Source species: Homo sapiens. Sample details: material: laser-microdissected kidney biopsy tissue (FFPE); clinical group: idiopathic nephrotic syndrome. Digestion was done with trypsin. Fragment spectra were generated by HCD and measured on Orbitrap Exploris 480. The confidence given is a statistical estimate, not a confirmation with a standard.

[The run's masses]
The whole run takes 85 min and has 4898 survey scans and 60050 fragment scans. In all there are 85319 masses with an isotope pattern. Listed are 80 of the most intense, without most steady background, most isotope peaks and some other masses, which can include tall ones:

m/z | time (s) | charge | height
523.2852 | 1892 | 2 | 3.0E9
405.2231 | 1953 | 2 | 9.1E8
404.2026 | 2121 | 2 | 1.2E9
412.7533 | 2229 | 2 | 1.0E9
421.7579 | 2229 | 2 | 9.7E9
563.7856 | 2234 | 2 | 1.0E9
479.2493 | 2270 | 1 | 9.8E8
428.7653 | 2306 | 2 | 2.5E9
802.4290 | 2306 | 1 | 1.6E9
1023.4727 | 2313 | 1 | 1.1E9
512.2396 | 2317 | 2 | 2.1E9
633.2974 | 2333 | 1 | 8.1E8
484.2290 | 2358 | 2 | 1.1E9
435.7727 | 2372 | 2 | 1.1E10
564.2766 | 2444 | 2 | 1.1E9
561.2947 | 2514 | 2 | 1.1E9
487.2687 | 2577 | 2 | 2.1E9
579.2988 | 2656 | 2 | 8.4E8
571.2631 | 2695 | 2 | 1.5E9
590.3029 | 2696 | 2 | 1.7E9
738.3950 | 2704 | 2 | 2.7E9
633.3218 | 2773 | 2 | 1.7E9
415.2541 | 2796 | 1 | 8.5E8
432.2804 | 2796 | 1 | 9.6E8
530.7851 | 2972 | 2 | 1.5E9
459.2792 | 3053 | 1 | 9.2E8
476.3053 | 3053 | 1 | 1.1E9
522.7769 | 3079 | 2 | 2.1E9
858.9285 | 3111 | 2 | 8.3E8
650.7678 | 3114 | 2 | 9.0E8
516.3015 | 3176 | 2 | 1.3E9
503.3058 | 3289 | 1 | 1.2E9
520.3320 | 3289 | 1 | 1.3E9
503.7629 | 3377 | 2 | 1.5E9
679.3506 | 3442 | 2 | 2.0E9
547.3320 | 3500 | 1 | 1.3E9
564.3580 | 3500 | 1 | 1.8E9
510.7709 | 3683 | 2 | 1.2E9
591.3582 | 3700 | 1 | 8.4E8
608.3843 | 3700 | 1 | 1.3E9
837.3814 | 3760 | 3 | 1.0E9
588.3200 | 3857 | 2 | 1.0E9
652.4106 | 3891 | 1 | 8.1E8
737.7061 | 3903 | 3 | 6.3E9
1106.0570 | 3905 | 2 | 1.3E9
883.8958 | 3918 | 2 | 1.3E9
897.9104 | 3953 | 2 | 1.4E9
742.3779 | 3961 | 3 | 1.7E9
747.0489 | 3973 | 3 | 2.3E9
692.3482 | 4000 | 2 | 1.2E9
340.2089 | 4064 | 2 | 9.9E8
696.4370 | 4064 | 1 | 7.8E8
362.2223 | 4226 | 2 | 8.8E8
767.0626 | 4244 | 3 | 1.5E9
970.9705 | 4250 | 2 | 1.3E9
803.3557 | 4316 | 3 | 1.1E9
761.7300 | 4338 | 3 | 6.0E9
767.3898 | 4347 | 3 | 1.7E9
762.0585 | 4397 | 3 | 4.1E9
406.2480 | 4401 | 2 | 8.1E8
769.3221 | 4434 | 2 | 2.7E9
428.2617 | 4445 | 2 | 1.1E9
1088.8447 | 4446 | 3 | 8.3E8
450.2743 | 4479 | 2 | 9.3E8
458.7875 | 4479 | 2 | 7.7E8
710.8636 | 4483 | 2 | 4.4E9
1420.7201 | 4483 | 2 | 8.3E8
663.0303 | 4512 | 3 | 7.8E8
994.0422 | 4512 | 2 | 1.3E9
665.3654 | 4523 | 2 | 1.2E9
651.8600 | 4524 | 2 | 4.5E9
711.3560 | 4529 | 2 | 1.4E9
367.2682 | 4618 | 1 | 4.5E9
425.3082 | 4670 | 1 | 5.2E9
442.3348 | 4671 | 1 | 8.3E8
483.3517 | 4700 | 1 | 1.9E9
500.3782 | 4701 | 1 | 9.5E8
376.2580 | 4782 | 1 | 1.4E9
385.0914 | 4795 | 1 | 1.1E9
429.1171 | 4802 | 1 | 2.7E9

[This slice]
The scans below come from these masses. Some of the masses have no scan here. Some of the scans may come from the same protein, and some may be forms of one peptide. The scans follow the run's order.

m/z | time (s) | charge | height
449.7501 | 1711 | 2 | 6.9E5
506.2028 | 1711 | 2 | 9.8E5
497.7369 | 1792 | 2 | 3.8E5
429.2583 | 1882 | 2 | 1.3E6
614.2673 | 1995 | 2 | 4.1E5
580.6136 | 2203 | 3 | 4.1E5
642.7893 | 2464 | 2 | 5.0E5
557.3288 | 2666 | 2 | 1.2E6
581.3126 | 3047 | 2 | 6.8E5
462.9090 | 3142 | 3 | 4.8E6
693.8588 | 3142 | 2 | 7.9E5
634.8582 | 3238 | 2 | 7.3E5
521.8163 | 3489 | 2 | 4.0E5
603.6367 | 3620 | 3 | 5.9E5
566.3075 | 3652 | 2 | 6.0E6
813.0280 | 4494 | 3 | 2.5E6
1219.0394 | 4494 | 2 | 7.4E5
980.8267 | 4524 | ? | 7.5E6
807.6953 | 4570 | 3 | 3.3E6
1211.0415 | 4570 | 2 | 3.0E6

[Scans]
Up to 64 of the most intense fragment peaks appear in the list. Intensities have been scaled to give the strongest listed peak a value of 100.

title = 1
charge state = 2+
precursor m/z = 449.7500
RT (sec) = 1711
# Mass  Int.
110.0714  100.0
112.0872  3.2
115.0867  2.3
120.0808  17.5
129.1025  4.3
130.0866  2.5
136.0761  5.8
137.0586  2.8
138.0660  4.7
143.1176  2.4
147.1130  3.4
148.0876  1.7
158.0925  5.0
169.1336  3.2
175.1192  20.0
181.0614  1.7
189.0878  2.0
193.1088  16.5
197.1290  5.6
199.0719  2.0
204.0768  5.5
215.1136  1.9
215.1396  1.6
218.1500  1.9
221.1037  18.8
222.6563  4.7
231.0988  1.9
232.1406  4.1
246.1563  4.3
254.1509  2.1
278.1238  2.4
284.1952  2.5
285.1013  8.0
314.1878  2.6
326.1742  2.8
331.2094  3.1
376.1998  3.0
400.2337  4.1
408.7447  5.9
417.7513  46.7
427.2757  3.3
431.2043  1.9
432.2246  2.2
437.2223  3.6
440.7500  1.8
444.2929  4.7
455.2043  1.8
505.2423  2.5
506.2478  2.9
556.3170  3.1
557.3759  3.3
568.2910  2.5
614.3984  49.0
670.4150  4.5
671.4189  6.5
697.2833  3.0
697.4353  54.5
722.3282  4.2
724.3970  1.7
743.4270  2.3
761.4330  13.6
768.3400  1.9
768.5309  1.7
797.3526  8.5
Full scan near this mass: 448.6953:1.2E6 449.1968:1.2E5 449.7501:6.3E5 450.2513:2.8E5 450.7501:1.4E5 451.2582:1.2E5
Proposed peptides:
1. HM[Oxidation]GLLVGR [99%]
Source protein: Alanine--glyoxylate aminotransferase 2, mitochondrial (AGXT2, Q9BYV1)
Matched peaks:
110.0714  H immonium
697.4353  y7-CH4SO
614.3984  y6
417.7513  precursor-CH4SO^2+
175.1192  y1
221.1037  b2-CH4SO
761.4330  y7
285.1013  b2
158.0925  y1-NH3
444.2929  y4
232.1406  y2
557.3759  y5
112.0872  R-NH3 immonium
331.2094  y3
284.1952  internal GLL
568.2910  b5
278.1238  b3-CH4SO
215.1136  y2-NH3
455.2043  b4

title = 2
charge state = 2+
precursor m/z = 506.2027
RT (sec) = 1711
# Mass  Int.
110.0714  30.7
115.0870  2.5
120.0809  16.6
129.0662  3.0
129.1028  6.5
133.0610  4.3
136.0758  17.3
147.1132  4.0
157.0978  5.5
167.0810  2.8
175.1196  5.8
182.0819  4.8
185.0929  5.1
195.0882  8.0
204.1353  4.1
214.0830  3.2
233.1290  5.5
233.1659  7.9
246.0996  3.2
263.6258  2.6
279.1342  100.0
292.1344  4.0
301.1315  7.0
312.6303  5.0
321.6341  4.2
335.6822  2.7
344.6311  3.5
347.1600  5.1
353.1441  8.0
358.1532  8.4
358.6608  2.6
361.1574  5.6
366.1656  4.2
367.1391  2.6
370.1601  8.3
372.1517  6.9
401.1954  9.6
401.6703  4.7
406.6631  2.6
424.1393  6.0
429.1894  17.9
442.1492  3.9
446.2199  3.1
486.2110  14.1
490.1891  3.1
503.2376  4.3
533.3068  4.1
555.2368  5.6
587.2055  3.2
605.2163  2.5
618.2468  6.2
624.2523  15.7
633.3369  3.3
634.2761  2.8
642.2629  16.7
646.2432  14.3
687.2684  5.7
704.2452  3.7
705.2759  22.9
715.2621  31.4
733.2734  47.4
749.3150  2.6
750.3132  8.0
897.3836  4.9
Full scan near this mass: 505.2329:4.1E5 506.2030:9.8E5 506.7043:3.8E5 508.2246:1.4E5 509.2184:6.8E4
Proposed peptides:
1. GAYHGC[Carbamidomethyl]SPY [99%]
Source protein: Alanine--glyoxylate aminotransferase 2, mitochondrial (AGXT2, Q9BYV1)
Matched peaks:
279.1342  y2
733.2734  b7
715.2621  b7-H2O
110.0714  H immonium
705.2759  a7
429.1894  b4
136.0758  Y immonium
646.2432  b6
486.2110  b5
401.1954  a4
358.1532  internal YHG
195.0882  internal HG
301.1315  internal YH
618.2468  a6
157.0978  internal SP-CO
185.0929  internal SP
182.0819  y1
366.1656  y3
442.1492  internal HGC[Carbamidomethyl]S
129.0662  b2
167.0810  internal SP-H2O
367.1391  b7^2+
406.6631  b8-H2O^2+

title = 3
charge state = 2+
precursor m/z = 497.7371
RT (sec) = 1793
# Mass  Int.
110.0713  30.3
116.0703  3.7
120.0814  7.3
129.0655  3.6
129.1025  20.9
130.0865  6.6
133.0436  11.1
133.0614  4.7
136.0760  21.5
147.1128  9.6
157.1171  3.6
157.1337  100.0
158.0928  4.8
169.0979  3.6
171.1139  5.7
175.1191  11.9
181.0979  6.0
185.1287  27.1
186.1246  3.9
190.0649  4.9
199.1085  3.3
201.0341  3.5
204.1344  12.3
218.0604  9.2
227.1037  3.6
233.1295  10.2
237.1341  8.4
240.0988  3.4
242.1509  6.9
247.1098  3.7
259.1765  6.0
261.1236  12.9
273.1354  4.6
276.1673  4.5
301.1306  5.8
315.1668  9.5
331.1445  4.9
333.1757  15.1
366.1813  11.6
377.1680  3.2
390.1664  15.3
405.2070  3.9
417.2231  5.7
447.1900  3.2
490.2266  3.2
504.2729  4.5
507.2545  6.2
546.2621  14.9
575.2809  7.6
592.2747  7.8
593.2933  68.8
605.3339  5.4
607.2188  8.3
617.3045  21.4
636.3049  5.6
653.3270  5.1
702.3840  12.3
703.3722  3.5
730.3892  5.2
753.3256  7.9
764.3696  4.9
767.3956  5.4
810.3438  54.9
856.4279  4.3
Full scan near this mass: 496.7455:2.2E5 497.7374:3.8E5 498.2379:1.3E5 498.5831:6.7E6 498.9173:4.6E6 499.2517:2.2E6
Proposed peptides:
1. ALGC[Carbamidomethyl]PYEGK [99%]
Source protein: Hydroxymethylglutaryl-CoA lyase, mitochondrial (HMGCL, P35914)
Matched peaks:
157.1337  a2
593.2933  y5
810.3438  y7
185.1287  b2
136.0760  Y immonium
129.1025  y1-H2O
390.1664  internal PYE
333.1757  y3
261.1236  internal PY
204.1344  y2
133.0436  C(cam) immonium
233.1295  internal PY-CO
147.1128  y1
315.1668  y3-H2O
218.0604  internal GC[Carbamidomethyl]
753.3256  y6
575.2809  y5-H2O
242.1509  b3
130.0865  y1-NH3
171.1139  internal LG
331.1445  internal LGC[Carbamidomethyl]
190.0649  internal GC[Carbamidomethyl]-CO
186.1246  y2-H2O
447.1900  internal PYEG
377.1680  y6^2+

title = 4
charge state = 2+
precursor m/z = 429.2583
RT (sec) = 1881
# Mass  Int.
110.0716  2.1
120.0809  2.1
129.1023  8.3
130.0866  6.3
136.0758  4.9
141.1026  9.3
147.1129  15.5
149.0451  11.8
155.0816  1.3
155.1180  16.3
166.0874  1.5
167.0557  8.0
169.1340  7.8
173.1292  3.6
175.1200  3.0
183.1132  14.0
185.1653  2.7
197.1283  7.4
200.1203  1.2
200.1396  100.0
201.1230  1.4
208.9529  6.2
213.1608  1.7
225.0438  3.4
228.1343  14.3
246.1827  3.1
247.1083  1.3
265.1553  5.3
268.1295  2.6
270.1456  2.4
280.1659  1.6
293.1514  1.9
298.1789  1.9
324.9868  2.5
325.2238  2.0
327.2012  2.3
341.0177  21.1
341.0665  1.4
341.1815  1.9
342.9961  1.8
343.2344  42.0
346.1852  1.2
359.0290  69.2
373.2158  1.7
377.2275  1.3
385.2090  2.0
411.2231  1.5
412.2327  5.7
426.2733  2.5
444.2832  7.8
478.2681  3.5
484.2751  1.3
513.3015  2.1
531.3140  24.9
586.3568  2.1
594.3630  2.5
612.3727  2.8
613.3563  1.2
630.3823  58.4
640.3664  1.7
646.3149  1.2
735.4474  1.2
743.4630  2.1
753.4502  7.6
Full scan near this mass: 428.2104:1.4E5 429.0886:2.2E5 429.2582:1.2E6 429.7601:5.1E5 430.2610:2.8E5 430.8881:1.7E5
Proposed peptides:
1. NIVSTPVK [99%]
Source protein: Hydroxymethylglutaryl-CoA lyase, mitochondrial (HMGCL, P35914)
Matched peaks:
200.1396  a2
630.3823  y6
343.2344  y3
531.3140  y5
147.1129  y1
228.1343  b2
129.1023  y1-H2O
444.2832  y4
169.1340  internal PV-CO
197.1283  internal PV
130.0866  y1-NH3
246.1827  y2
612.3727  y6-H2O
185.1653  internal IV-CO
426.2733  y4-H2O
327.2012  b3
743.4630  y7
513.3015  y5-H2O
325.2238  y3-H2O
385.2090  internal VSTP
298.1789  internal TPV
213.1608  internal IV
280.1659  internal TPV-H2O
613.3563  y6-NH3

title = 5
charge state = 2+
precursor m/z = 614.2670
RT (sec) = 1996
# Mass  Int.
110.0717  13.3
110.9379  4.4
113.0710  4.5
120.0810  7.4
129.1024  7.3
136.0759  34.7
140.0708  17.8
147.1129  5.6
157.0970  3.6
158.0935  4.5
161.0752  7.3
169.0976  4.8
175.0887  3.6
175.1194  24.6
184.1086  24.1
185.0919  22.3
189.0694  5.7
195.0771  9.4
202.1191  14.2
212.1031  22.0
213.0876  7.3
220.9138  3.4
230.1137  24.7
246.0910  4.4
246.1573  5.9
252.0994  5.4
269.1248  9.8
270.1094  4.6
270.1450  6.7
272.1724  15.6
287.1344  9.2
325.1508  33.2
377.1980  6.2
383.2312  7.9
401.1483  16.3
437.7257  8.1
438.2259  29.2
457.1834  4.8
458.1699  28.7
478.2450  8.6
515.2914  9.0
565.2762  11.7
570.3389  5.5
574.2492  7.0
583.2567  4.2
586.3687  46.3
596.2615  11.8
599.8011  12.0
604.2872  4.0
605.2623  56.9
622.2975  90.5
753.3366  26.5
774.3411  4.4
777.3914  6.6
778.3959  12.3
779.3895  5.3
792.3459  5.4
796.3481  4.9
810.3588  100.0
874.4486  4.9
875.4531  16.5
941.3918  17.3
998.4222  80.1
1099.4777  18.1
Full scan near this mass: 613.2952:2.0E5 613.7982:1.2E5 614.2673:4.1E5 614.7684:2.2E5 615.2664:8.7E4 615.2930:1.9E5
Proposed peptides:
1. QTGMGMGSTMAR [99%]
Source protein: Solute carrier family 22 member 6 (SLC22A6, Q4U2R8)
Matched peaks:
810.3588  y8
622.2975  y6
998.4222  y10
605.2623  precursor-H2O^2+
458.1699  b5-NH3
753.3366  y7
230.1137  b2
175.1194  y1
212.1031  b2-H2O
1099.4777  y11
941.3918  y9
401.1483  b4-NH3
202.1191  a2
565.2762  y5
269.1248  b3-H2O
287.1344  b3
478.2450  y4
161.0752  internal GM-CO
213.0876  b2-NH3
377.1980  y3
246.1573  y2
189.0694  internal GM
792.3459  y8-H2O
457.1834  b5-H2O
270.1094  b3-NH3
158.0935  y1-NH3
246.0910  internal GMG
604.2872  y6-H2O

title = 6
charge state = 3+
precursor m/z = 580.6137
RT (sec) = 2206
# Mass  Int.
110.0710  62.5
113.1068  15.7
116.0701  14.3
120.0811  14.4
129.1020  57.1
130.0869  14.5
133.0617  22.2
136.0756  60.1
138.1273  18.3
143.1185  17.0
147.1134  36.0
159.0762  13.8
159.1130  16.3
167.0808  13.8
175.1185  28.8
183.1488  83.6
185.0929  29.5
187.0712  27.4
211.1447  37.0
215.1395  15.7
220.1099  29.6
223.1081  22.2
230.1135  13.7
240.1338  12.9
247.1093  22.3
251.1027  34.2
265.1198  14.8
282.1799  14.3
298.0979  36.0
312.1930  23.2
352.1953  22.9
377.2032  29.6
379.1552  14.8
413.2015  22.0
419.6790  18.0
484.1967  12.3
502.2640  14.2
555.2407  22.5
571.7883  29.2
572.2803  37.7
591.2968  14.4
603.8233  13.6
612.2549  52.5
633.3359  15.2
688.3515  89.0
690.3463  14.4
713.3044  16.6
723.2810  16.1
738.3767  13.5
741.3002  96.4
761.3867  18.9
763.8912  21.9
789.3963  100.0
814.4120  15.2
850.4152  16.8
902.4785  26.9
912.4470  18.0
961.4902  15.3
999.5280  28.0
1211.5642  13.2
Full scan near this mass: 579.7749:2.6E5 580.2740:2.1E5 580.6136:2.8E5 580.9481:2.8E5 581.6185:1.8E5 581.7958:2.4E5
Proposed peptides:
1. HC[Carbamidomethyl]VSAGEPITPDVTEK [99%]
Source protein: Acyl-coenzyme A synthetase ACSM3, mitochondrial (ACSM3, Q53FZ2)
Matched peaks:
789.3963  y7
741.3002  b7
688.3515  y6
183.1488  internal PI-CO
110.0710  H immonium
129.1020  y1-H2O
612.2549  b6
211.1447  internal PI
298.0979  b2
147.1134  y1
377.2032  y3
999.5280  y9
187.0712  internal GE
902.4785  y8
312.1930  internal PIT
555.2407  b5
413.2015  internal TPDV
419.6790  b8^2+
713.3044  a7
723.2810  b7-H2O
215.1395  internal IT
379.1552  b3-H2O
130.0869  y1-NH3
591.2968  y5
159.0762  internal SA
484.1967  b4

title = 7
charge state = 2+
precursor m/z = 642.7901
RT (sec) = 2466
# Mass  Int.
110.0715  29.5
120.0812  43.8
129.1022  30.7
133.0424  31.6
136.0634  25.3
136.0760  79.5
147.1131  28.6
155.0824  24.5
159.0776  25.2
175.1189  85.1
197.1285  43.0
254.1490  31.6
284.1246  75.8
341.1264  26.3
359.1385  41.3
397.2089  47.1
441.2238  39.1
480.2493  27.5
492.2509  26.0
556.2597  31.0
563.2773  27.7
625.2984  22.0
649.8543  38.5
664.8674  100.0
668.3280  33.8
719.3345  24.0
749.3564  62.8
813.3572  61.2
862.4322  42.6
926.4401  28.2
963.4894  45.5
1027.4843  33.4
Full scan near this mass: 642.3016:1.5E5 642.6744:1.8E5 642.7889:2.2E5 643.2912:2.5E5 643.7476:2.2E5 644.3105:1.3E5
Proposed peptides:
1. C[Carbamidomethyl]PTLEQYAM[Oxidation]R [85%]
Source protein: T-complex protein 1 subunit epsilon (CCT5, P48643)
Matched peaks:
175.1189  y1
136.0760  Y immonium
749.3564  y6-CH4SO
813.3572  y6
963.4894  y8-CH4SO
359.1385  b3
1027.4843  y8
133.0424  a1
556.2597  y4
926.4401  y7
341.1264  b3-H2O

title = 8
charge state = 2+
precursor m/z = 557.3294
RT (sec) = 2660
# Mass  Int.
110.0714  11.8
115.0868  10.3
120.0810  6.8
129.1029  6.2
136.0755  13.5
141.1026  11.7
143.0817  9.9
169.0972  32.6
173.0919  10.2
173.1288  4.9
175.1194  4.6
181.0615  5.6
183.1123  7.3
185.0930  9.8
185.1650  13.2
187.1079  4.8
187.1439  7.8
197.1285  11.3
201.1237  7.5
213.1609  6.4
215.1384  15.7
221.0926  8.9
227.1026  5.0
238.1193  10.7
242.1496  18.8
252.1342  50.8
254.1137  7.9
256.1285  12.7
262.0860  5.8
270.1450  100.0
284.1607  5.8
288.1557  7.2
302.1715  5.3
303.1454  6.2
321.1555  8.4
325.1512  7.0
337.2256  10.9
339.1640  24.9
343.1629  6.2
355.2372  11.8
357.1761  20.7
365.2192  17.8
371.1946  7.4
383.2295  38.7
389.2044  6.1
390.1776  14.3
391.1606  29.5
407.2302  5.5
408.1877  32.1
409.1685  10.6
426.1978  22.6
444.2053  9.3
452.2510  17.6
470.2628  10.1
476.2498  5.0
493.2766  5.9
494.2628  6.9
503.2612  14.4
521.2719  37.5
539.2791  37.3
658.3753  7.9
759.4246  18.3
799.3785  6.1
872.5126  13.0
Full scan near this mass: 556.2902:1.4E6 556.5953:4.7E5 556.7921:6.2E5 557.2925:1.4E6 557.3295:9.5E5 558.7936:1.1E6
Proposed peptides:
1. AAVITTPEIAK [65%]
Source protein: Alanine--glyoxylate aminotransferase 2, mitochondrial (AGXT2, Q9BYV1), if the peptide is right
Matched peaks:
242.1496  b3
759.4246  y7
872.5126  y8
355.2372  b4
337.2256  b4-H2O
115.0868  a2
143.0817  b2
658.3753  y6
201.1237  y2-NH3
129.1029  y1-H2O

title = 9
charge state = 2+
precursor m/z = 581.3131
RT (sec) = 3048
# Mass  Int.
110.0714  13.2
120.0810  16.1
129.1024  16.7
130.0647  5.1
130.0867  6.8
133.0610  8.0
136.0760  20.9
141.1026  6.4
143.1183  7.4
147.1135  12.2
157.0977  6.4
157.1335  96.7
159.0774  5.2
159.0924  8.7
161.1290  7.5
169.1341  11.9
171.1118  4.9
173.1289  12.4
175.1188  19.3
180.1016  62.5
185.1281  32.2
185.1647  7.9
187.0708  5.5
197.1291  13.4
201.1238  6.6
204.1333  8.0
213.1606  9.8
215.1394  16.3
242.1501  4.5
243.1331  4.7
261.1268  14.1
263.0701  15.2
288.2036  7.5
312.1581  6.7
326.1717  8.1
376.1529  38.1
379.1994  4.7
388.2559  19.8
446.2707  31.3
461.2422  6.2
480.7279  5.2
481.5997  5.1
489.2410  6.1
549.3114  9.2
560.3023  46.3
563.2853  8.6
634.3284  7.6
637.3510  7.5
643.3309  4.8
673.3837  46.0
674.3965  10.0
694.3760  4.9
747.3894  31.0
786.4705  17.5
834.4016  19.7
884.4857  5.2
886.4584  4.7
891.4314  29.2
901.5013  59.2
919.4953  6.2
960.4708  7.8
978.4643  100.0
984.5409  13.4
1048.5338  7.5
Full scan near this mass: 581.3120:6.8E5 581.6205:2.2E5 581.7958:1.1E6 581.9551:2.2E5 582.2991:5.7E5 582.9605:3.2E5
Proposed peptides: no peptide assigned

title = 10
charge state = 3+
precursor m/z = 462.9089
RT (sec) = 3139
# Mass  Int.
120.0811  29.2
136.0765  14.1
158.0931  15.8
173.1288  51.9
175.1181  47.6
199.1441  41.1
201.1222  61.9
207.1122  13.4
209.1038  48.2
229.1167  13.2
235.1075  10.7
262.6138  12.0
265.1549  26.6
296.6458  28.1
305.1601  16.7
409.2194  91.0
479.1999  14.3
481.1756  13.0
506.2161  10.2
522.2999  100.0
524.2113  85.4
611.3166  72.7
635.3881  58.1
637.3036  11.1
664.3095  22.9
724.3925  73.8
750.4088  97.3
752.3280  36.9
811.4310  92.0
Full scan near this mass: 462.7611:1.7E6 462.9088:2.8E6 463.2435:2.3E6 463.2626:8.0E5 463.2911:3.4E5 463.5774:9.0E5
Proposed peptides:
1. AHSNNIDIISFR [99%]
Source protein: Alanine--glyoxylate aminotransferase 2, mitochondrial (AGXT2, Q9BYV1)
Matched peaks:
522.2999  y4
750.4088  y6
409.2194  y3
524.2113  b5
201.1222  internal IS
635.3881  y5
173.1288  internal IS-CO
209.1038  b2
175.1181  y1
752.3280  b7
120.0811  F immonium
305.1601  y2-NH3
158.0931  y1-NH3
207.1122  internal SF-CO
229.1167  internal ID
262.6138  b5^2+
637.3036  b6
235.1075  internal SF
506.2161  b5-H2O

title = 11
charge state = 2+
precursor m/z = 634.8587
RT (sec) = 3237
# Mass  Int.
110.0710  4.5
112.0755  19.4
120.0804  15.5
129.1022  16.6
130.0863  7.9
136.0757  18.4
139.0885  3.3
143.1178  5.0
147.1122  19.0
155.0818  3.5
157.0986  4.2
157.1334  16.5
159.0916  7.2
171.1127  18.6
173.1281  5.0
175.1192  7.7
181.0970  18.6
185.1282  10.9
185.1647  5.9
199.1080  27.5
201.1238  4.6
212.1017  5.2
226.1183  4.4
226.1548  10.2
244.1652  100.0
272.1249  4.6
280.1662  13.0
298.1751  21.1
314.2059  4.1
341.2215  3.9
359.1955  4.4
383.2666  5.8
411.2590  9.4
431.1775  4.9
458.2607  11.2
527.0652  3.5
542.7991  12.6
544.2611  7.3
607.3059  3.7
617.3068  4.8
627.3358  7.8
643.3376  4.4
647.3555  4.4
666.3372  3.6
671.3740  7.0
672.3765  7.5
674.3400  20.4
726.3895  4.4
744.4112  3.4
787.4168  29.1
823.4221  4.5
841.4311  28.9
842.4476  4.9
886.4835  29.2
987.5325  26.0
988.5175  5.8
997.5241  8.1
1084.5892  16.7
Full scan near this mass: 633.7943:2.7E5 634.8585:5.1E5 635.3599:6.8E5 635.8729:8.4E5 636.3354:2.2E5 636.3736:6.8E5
Proposed peptides:
1. IAPTVLTDVDPK [99%]
Source protein: Aldehyde dehydrogenase family 3 member A2 (ALDH3A2, P51648)
Matched peaks:
244.1652  y2
886.4835  y8
787.4168  y7
199.1080  internal PT
987.5325  y9
298.1751  internal PTV
674.3400  y6
147.1122  y1
171.1127  internal PT-CO
181.0970  internal PT-H2O
1084.5892  y10
129.1022  y1-H2O
157.1334  a2
280.1662  internal PTV-H2O
542.7991  y10^2+
458.2607  y4
185.1282  b2
226.1548  y2-H2O
411.2590  internal PTVL
130.0863  y1-NH3
627.3358  internal PTVLTD
173.1281  internal TV-CO
431.1775  internal TDVD
201.1238  internal TV
359.1955  y3
314.2059  internal TVL

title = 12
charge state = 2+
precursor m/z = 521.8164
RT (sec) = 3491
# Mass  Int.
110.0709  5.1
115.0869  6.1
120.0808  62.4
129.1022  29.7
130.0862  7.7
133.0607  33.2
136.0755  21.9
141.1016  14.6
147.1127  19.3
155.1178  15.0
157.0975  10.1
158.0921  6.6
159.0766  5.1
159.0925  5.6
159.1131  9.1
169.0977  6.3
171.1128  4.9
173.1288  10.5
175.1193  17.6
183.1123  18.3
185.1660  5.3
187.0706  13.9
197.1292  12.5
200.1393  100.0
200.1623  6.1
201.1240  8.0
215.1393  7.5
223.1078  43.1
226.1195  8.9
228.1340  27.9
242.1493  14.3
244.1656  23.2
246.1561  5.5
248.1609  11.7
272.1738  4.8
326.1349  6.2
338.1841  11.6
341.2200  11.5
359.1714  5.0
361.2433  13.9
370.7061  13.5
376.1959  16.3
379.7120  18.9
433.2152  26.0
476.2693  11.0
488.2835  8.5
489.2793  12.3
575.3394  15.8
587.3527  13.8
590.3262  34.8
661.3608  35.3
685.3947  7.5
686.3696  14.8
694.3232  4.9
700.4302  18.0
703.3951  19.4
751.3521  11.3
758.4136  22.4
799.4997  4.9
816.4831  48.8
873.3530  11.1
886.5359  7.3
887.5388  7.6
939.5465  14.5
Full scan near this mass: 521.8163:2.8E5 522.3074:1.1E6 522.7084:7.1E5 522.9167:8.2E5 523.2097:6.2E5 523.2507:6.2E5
Proposed peptides:
1. GVSVLVLEAR [90%]
Source protein: Amine oxidase [flavin-containing] A (MAOA, P21397)
Matched peaks:
129.1022  a2
700.4302  y6
175.1193  y1
587.3527  y5
157.0975  b2
226.1195  b3-H2O
488.2835  y4
887.5388  y8 isotope
886.5359  y8
158.0921  y1-NH3
246.1561  y2
799.4997  y7

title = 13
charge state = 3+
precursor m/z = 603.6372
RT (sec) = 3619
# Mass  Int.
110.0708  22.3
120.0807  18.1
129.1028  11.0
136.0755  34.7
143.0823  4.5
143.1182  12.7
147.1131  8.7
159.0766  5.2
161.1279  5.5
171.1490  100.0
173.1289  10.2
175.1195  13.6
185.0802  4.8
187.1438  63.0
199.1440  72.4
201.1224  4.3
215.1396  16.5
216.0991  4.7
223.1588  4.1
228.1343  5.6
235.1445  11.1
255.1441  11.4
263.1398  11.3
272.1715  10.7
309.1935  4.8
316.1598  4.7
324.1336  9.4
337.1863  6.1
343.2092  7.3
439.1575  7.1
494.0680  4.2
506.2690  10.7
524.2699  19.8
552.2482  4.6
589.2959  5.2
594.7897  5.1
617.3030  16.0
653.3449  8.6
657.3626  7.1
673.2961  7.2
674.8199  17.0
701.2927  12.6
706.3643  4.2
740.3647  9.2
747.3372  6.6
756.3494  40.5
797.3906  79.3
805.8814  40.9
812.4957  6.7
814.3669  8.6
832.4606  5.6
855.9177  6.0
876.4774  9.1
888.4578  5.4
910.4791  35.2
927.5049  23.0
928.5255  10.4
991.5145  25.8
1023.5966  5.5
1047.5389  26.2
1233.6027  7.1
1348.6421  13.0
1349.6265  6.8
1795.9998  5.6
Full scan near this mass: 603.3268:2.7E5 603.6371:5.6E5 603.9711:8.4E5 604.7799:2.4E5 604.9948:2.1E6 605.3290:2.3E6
Proposed peptides:
1. VVVYDGEHLGSFYAPR [99%]
Source protein: Thiosulfate sulfurtransferase (TST, Q16762)
Matched peaks:
171.1490  a2
797.3906  y7
199.1440  b2
805.8814  y14^2+
756.3494  y13^2+
910.4791  y8
136.0755  Y immonium
1047.5389  y9
110.0708  H immonium
524.2699  y9^2+
120.0807  F immonium
674.8199  y12^2+
617.3030  y11^2+
175.1195  y1
1348.6421  y12
255.1441  y2-NH3
263.1398  internal VY
235.1445  internal VY-CO
272.1715  y2
506.2690  y4
740.3647  y6
653.3449  y5
343.2092  y3
1233.6027  y11
439.1575  internal DGEH
747.3372  y13-H2O^2+

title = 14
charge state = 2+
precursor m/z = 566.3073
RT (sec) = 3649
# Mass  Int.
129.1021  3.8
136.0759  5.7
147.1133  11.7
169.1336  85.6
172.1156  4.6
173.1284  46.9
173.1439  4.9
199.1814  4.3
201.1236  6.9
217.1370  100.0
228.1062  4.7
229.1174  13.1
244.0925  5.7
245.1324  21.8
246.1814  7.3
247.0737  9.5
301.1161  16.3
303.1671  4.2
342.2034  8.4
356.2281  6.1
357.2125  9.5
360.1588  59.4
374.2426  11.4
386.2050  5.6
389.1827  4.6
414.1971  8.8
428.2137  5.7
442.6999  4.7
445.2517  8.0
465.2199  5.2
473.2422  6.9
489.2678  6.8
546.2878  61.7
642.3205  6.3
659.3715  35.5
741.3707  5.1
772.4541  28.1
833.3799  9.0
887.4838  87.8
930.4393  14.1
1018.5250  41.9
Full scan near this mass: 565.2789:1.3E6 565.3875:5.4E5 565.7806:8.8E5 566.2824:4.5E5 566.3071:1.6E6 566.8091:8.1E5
Proposed peptides:
1. IMDLLGDQVK [99%]
Source protein: Amine oxidase [flavin-containing] A (MAOA, P21397)
Matched peaks:
217.1370  a2
887.4838  y8
546.2878  y5
360.1588  b3
1018.5250  y9
659.3715  y6
772.4541  y7
245.1324  b2
301.1161  internal GDQ
229.1174  internal DL
147.1133  y1
374.2426  y3
357.2125  y3-NH3
247.0737  internal MD
414.1971  internal LGDQ
342.2034  internal DLL
445.2517  a4
246.1814  y2
201.1236  internal DL-CO
473.2422  b4
489.2678  y4
356.2281  y3-H2O
244.0925  internal DQ
129.1021  y1-H2O

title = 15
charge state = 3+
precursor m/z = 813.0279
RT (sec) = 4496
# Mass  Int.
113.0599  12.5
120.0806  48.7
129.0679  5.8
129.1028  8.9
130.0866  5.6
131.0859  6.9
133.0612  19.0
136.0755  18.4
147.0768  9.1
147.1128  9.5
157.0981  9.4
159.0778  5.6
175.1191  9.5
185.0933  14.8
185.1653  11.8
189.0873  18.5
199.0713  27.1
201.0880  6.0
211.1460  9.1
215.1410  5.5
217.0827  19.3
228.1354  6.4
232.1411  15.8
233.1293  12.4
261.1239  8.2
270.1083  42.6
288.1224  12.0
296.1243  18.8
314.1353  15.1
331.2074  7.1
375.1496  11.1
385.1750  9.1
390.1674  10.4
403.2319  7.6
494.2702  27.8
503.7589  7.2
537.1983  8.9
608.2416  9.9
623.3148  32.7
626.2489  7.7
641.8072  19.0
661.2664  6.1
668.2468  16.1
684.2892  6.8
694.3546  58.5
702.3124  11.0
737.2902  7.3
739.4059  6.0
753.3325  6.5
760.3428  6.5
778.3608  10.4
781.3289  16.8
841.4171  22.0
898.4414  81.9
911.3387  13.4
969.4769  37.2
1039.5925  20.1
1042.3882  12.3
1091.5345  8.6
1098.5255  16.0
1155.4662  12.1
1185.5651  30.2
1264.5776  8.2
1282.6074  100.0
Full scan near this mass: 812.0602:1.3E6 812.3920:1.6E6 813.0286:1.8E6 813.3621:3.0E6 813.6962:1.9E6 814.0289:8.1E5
Proposed peptides:
1. DTASPYEM[Oxidation]MLPSEAGFAEYVGR [90%]
2. DTASPYEMM[Oxidation]LPSEAGFAEYVGR [5%]
Source protein: Thiosulfate sulfurtransferase (TST, Q16762)
Matched peaks (top candidate):
1282.6074  y12
898.4414  y8
694.3546  y6
120.0806  F immonium
270.1083  b3-H2O
969.4769  y9
623.3148  y5
1185.5651  y11
494.2702  y4
199.0713  b2-H2O
841.4171  y7
217.0827  b2
641.8072  y12^2+
296.1243  internal PSE-H2O
189.0873  a2
136.0755  Y immonium
781.3289  internal PYEM[Oxidation]ML
668.2468  internal PYEM[Oxidation]M
1098.5255  y10
232.1411  y2
314.1353  internal PSE
185.0933  internal SP
911.3387  b8
233.1293  internal PY-CO
1042.3882  b9
1155.4662  b10
288.1224  b3
375.1496  b4
390.1674  internal PYE
175.1191  y1
157.0981  internal VG
385.1750  internal PSEA
211.1460  internal LP
129.1028  internal VG-CO
537.1983  internal PYEM[Oxidation]
1264.5776  y12-H2O
261.1239  internal PY
331.2074  y3
201.0880  internal EA
159.0778  internal AS

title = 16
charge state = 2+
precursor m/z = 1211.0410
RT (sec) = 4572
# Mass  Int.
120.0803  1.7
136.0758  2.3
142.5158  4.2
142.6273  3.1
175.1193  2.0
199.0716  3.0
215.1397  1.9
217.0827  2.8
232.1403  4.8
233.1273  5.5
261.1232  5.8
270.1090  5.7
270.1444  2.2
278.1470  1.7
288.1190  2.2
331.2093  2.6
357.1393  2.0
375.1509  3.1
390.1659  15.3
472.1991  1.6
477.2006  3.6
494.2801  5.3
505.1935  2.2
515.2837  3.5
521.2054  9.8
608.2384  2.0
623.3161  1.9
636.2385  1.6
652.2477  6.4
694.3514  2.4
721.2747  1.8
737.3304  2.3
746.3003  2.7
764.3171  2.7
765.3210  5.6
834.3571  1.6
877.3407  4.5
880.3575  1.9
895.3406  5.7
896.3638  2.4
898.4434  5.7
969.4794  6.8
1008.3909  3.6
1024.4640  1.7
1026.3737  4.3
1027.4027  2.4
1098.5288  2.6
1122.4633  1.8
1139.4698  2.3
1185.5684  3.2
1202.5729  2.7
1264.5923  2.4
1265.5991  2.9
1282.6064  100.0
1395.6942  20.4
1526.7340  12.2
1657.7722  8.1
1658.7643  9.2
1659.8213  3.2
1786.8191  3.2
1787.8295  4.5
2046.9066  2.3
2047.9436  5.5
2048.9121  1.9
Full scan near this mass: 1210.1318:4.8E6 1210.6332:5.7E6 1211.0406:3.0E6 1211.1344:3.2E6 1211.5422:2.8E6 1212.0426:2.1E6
Compared with scan 15, this peptide measures about 15.99 Da lighter. Shared peaks include that scan's y2, y3, y5, y6, y8, y9, y10 and y12. Shifted by that mass: that scan's b8 to 895.3406, b10 to 1139.4698.
Proposed peptides:
1. DTASPYEMMLPSEAGFAEYVGR [99%]
Source protein: Thiosulfate sulfurtransferase (TST, Q16762)
Matched peaks:
1282.6064  y12
1395.6942  y13
390.1659  internal PYE
1526.7340  y14
521.2054  internal PYEM
1658.7643  y15 isotope
1657.7722  y15
969.4794  y9
652.2477  internal PYEMM
261.1232  internal PY
895.3406  b8
270.1090  b3-H2O
898.4434  y8
233.1273  internal PY-CO
232.1403  y2
1787.8295  y16 isotope
877.3407  b8-H2O
1008.3909  b9-H2O
477.2006  internal SPYE
1786.8191  y16
375.1509  b4
199.0716  b2-H2O
1265.5991  y12-H2O isotope
217.0827  b2
746.3003  b7-H2O
764.3171  b7
1098.5288  y10
331.2093  y3
1264.5923  y12-H2O
694.3514  y6
1139.4698  b10
136.0758  Y immonium
288.1190  b3
357.1393  b4-H2O
175.1193  y1
623.3161  y5
120.0803  F immonium
472.1991  b5

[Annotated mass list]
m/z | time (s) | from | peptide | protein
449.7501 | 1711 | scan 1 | HM[Oxidation]GLLVGR | AGXT2
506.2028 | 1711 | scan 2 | GAYHGC[Carbamidomethyl]SPY | AGXT2
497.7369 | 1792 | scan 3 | ALGC[Carbamidomethyl]PYEGK | HMGCL
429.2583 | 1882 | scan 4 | NIVSTPVK | HMGCL
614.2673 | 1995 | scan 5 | QTGMGMGSTMAR | SLC22A6
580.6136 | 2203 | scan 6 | HC[Carbamidomethyl]VSAGEPITPDVTEK | ACSM3
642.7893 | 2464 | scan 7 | C[Carbamidomethyl]PTLEQYAM[Oxidation]R | CCT5
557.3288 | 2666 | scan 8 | AAVITTPEIAK (uncertain) | AGXT2, if the peptide is right
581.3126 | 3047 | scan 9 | no label | -
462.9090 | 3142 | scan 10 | AHSNNIDIISFR | AGXT2
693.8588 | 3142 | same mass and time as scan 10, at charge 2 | AHSNNIDIISFR | AGXT2
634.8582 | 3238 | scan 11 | IAPTVLTDVDPK | ALDH3A2
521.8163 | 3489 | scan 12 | GVSVLVLEAR | MAOA
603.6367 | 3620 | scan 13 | VVVYDGEHLGSFYAPR | TST
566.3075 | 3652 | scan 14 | IMDLLGDQVK | MAOA
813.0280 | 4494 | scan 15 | DTASPYEM[Oxidation]MLPSEAGFAEYVGR (site uncertain) | TST
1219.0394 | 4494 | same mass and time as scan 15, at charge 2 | DTASPYEM[Oxidation]MLPSEAGFAEYVGR (site uncertain) | TST
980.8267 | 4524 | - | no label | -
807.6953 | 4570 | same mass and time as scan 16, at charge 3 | DTASPYEMMLPSEAGFAEYVGR | TST
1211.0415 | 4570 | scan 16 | DTASPYEMMLPSEAGFAEYVGR | TST

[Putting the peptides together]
- Scans 1, 2 and 10: 3 peptides of Alanine--glyoxylate aminotransferase 2, mitochondrial (AGXT2, Q9BYV1). These scans cover residues 183-203 and 466-473 of its 514 residues. Scan 8 may belong here too.
- Scans 3 and 4: 2 peptides of Hydroxymethylglutaryl-CoA lyase, mitochondrial (HMGCL, P35914). These scans cover residues 49-56 and 171-179 of its 325 residues.
- Scans 12 and 14: 2 peptides of Amine oxidase [flavin-containing] A (MAOA, P21397). These scans cover residues 36-45 and 230-239 of its 527 residues.
- Scans 13, 15 and 16: 2 peptides of Thiosulfate sulfurtransferase (TST, Q16762). These scans cover residues 66-87 and 96-111 of its 297 residues.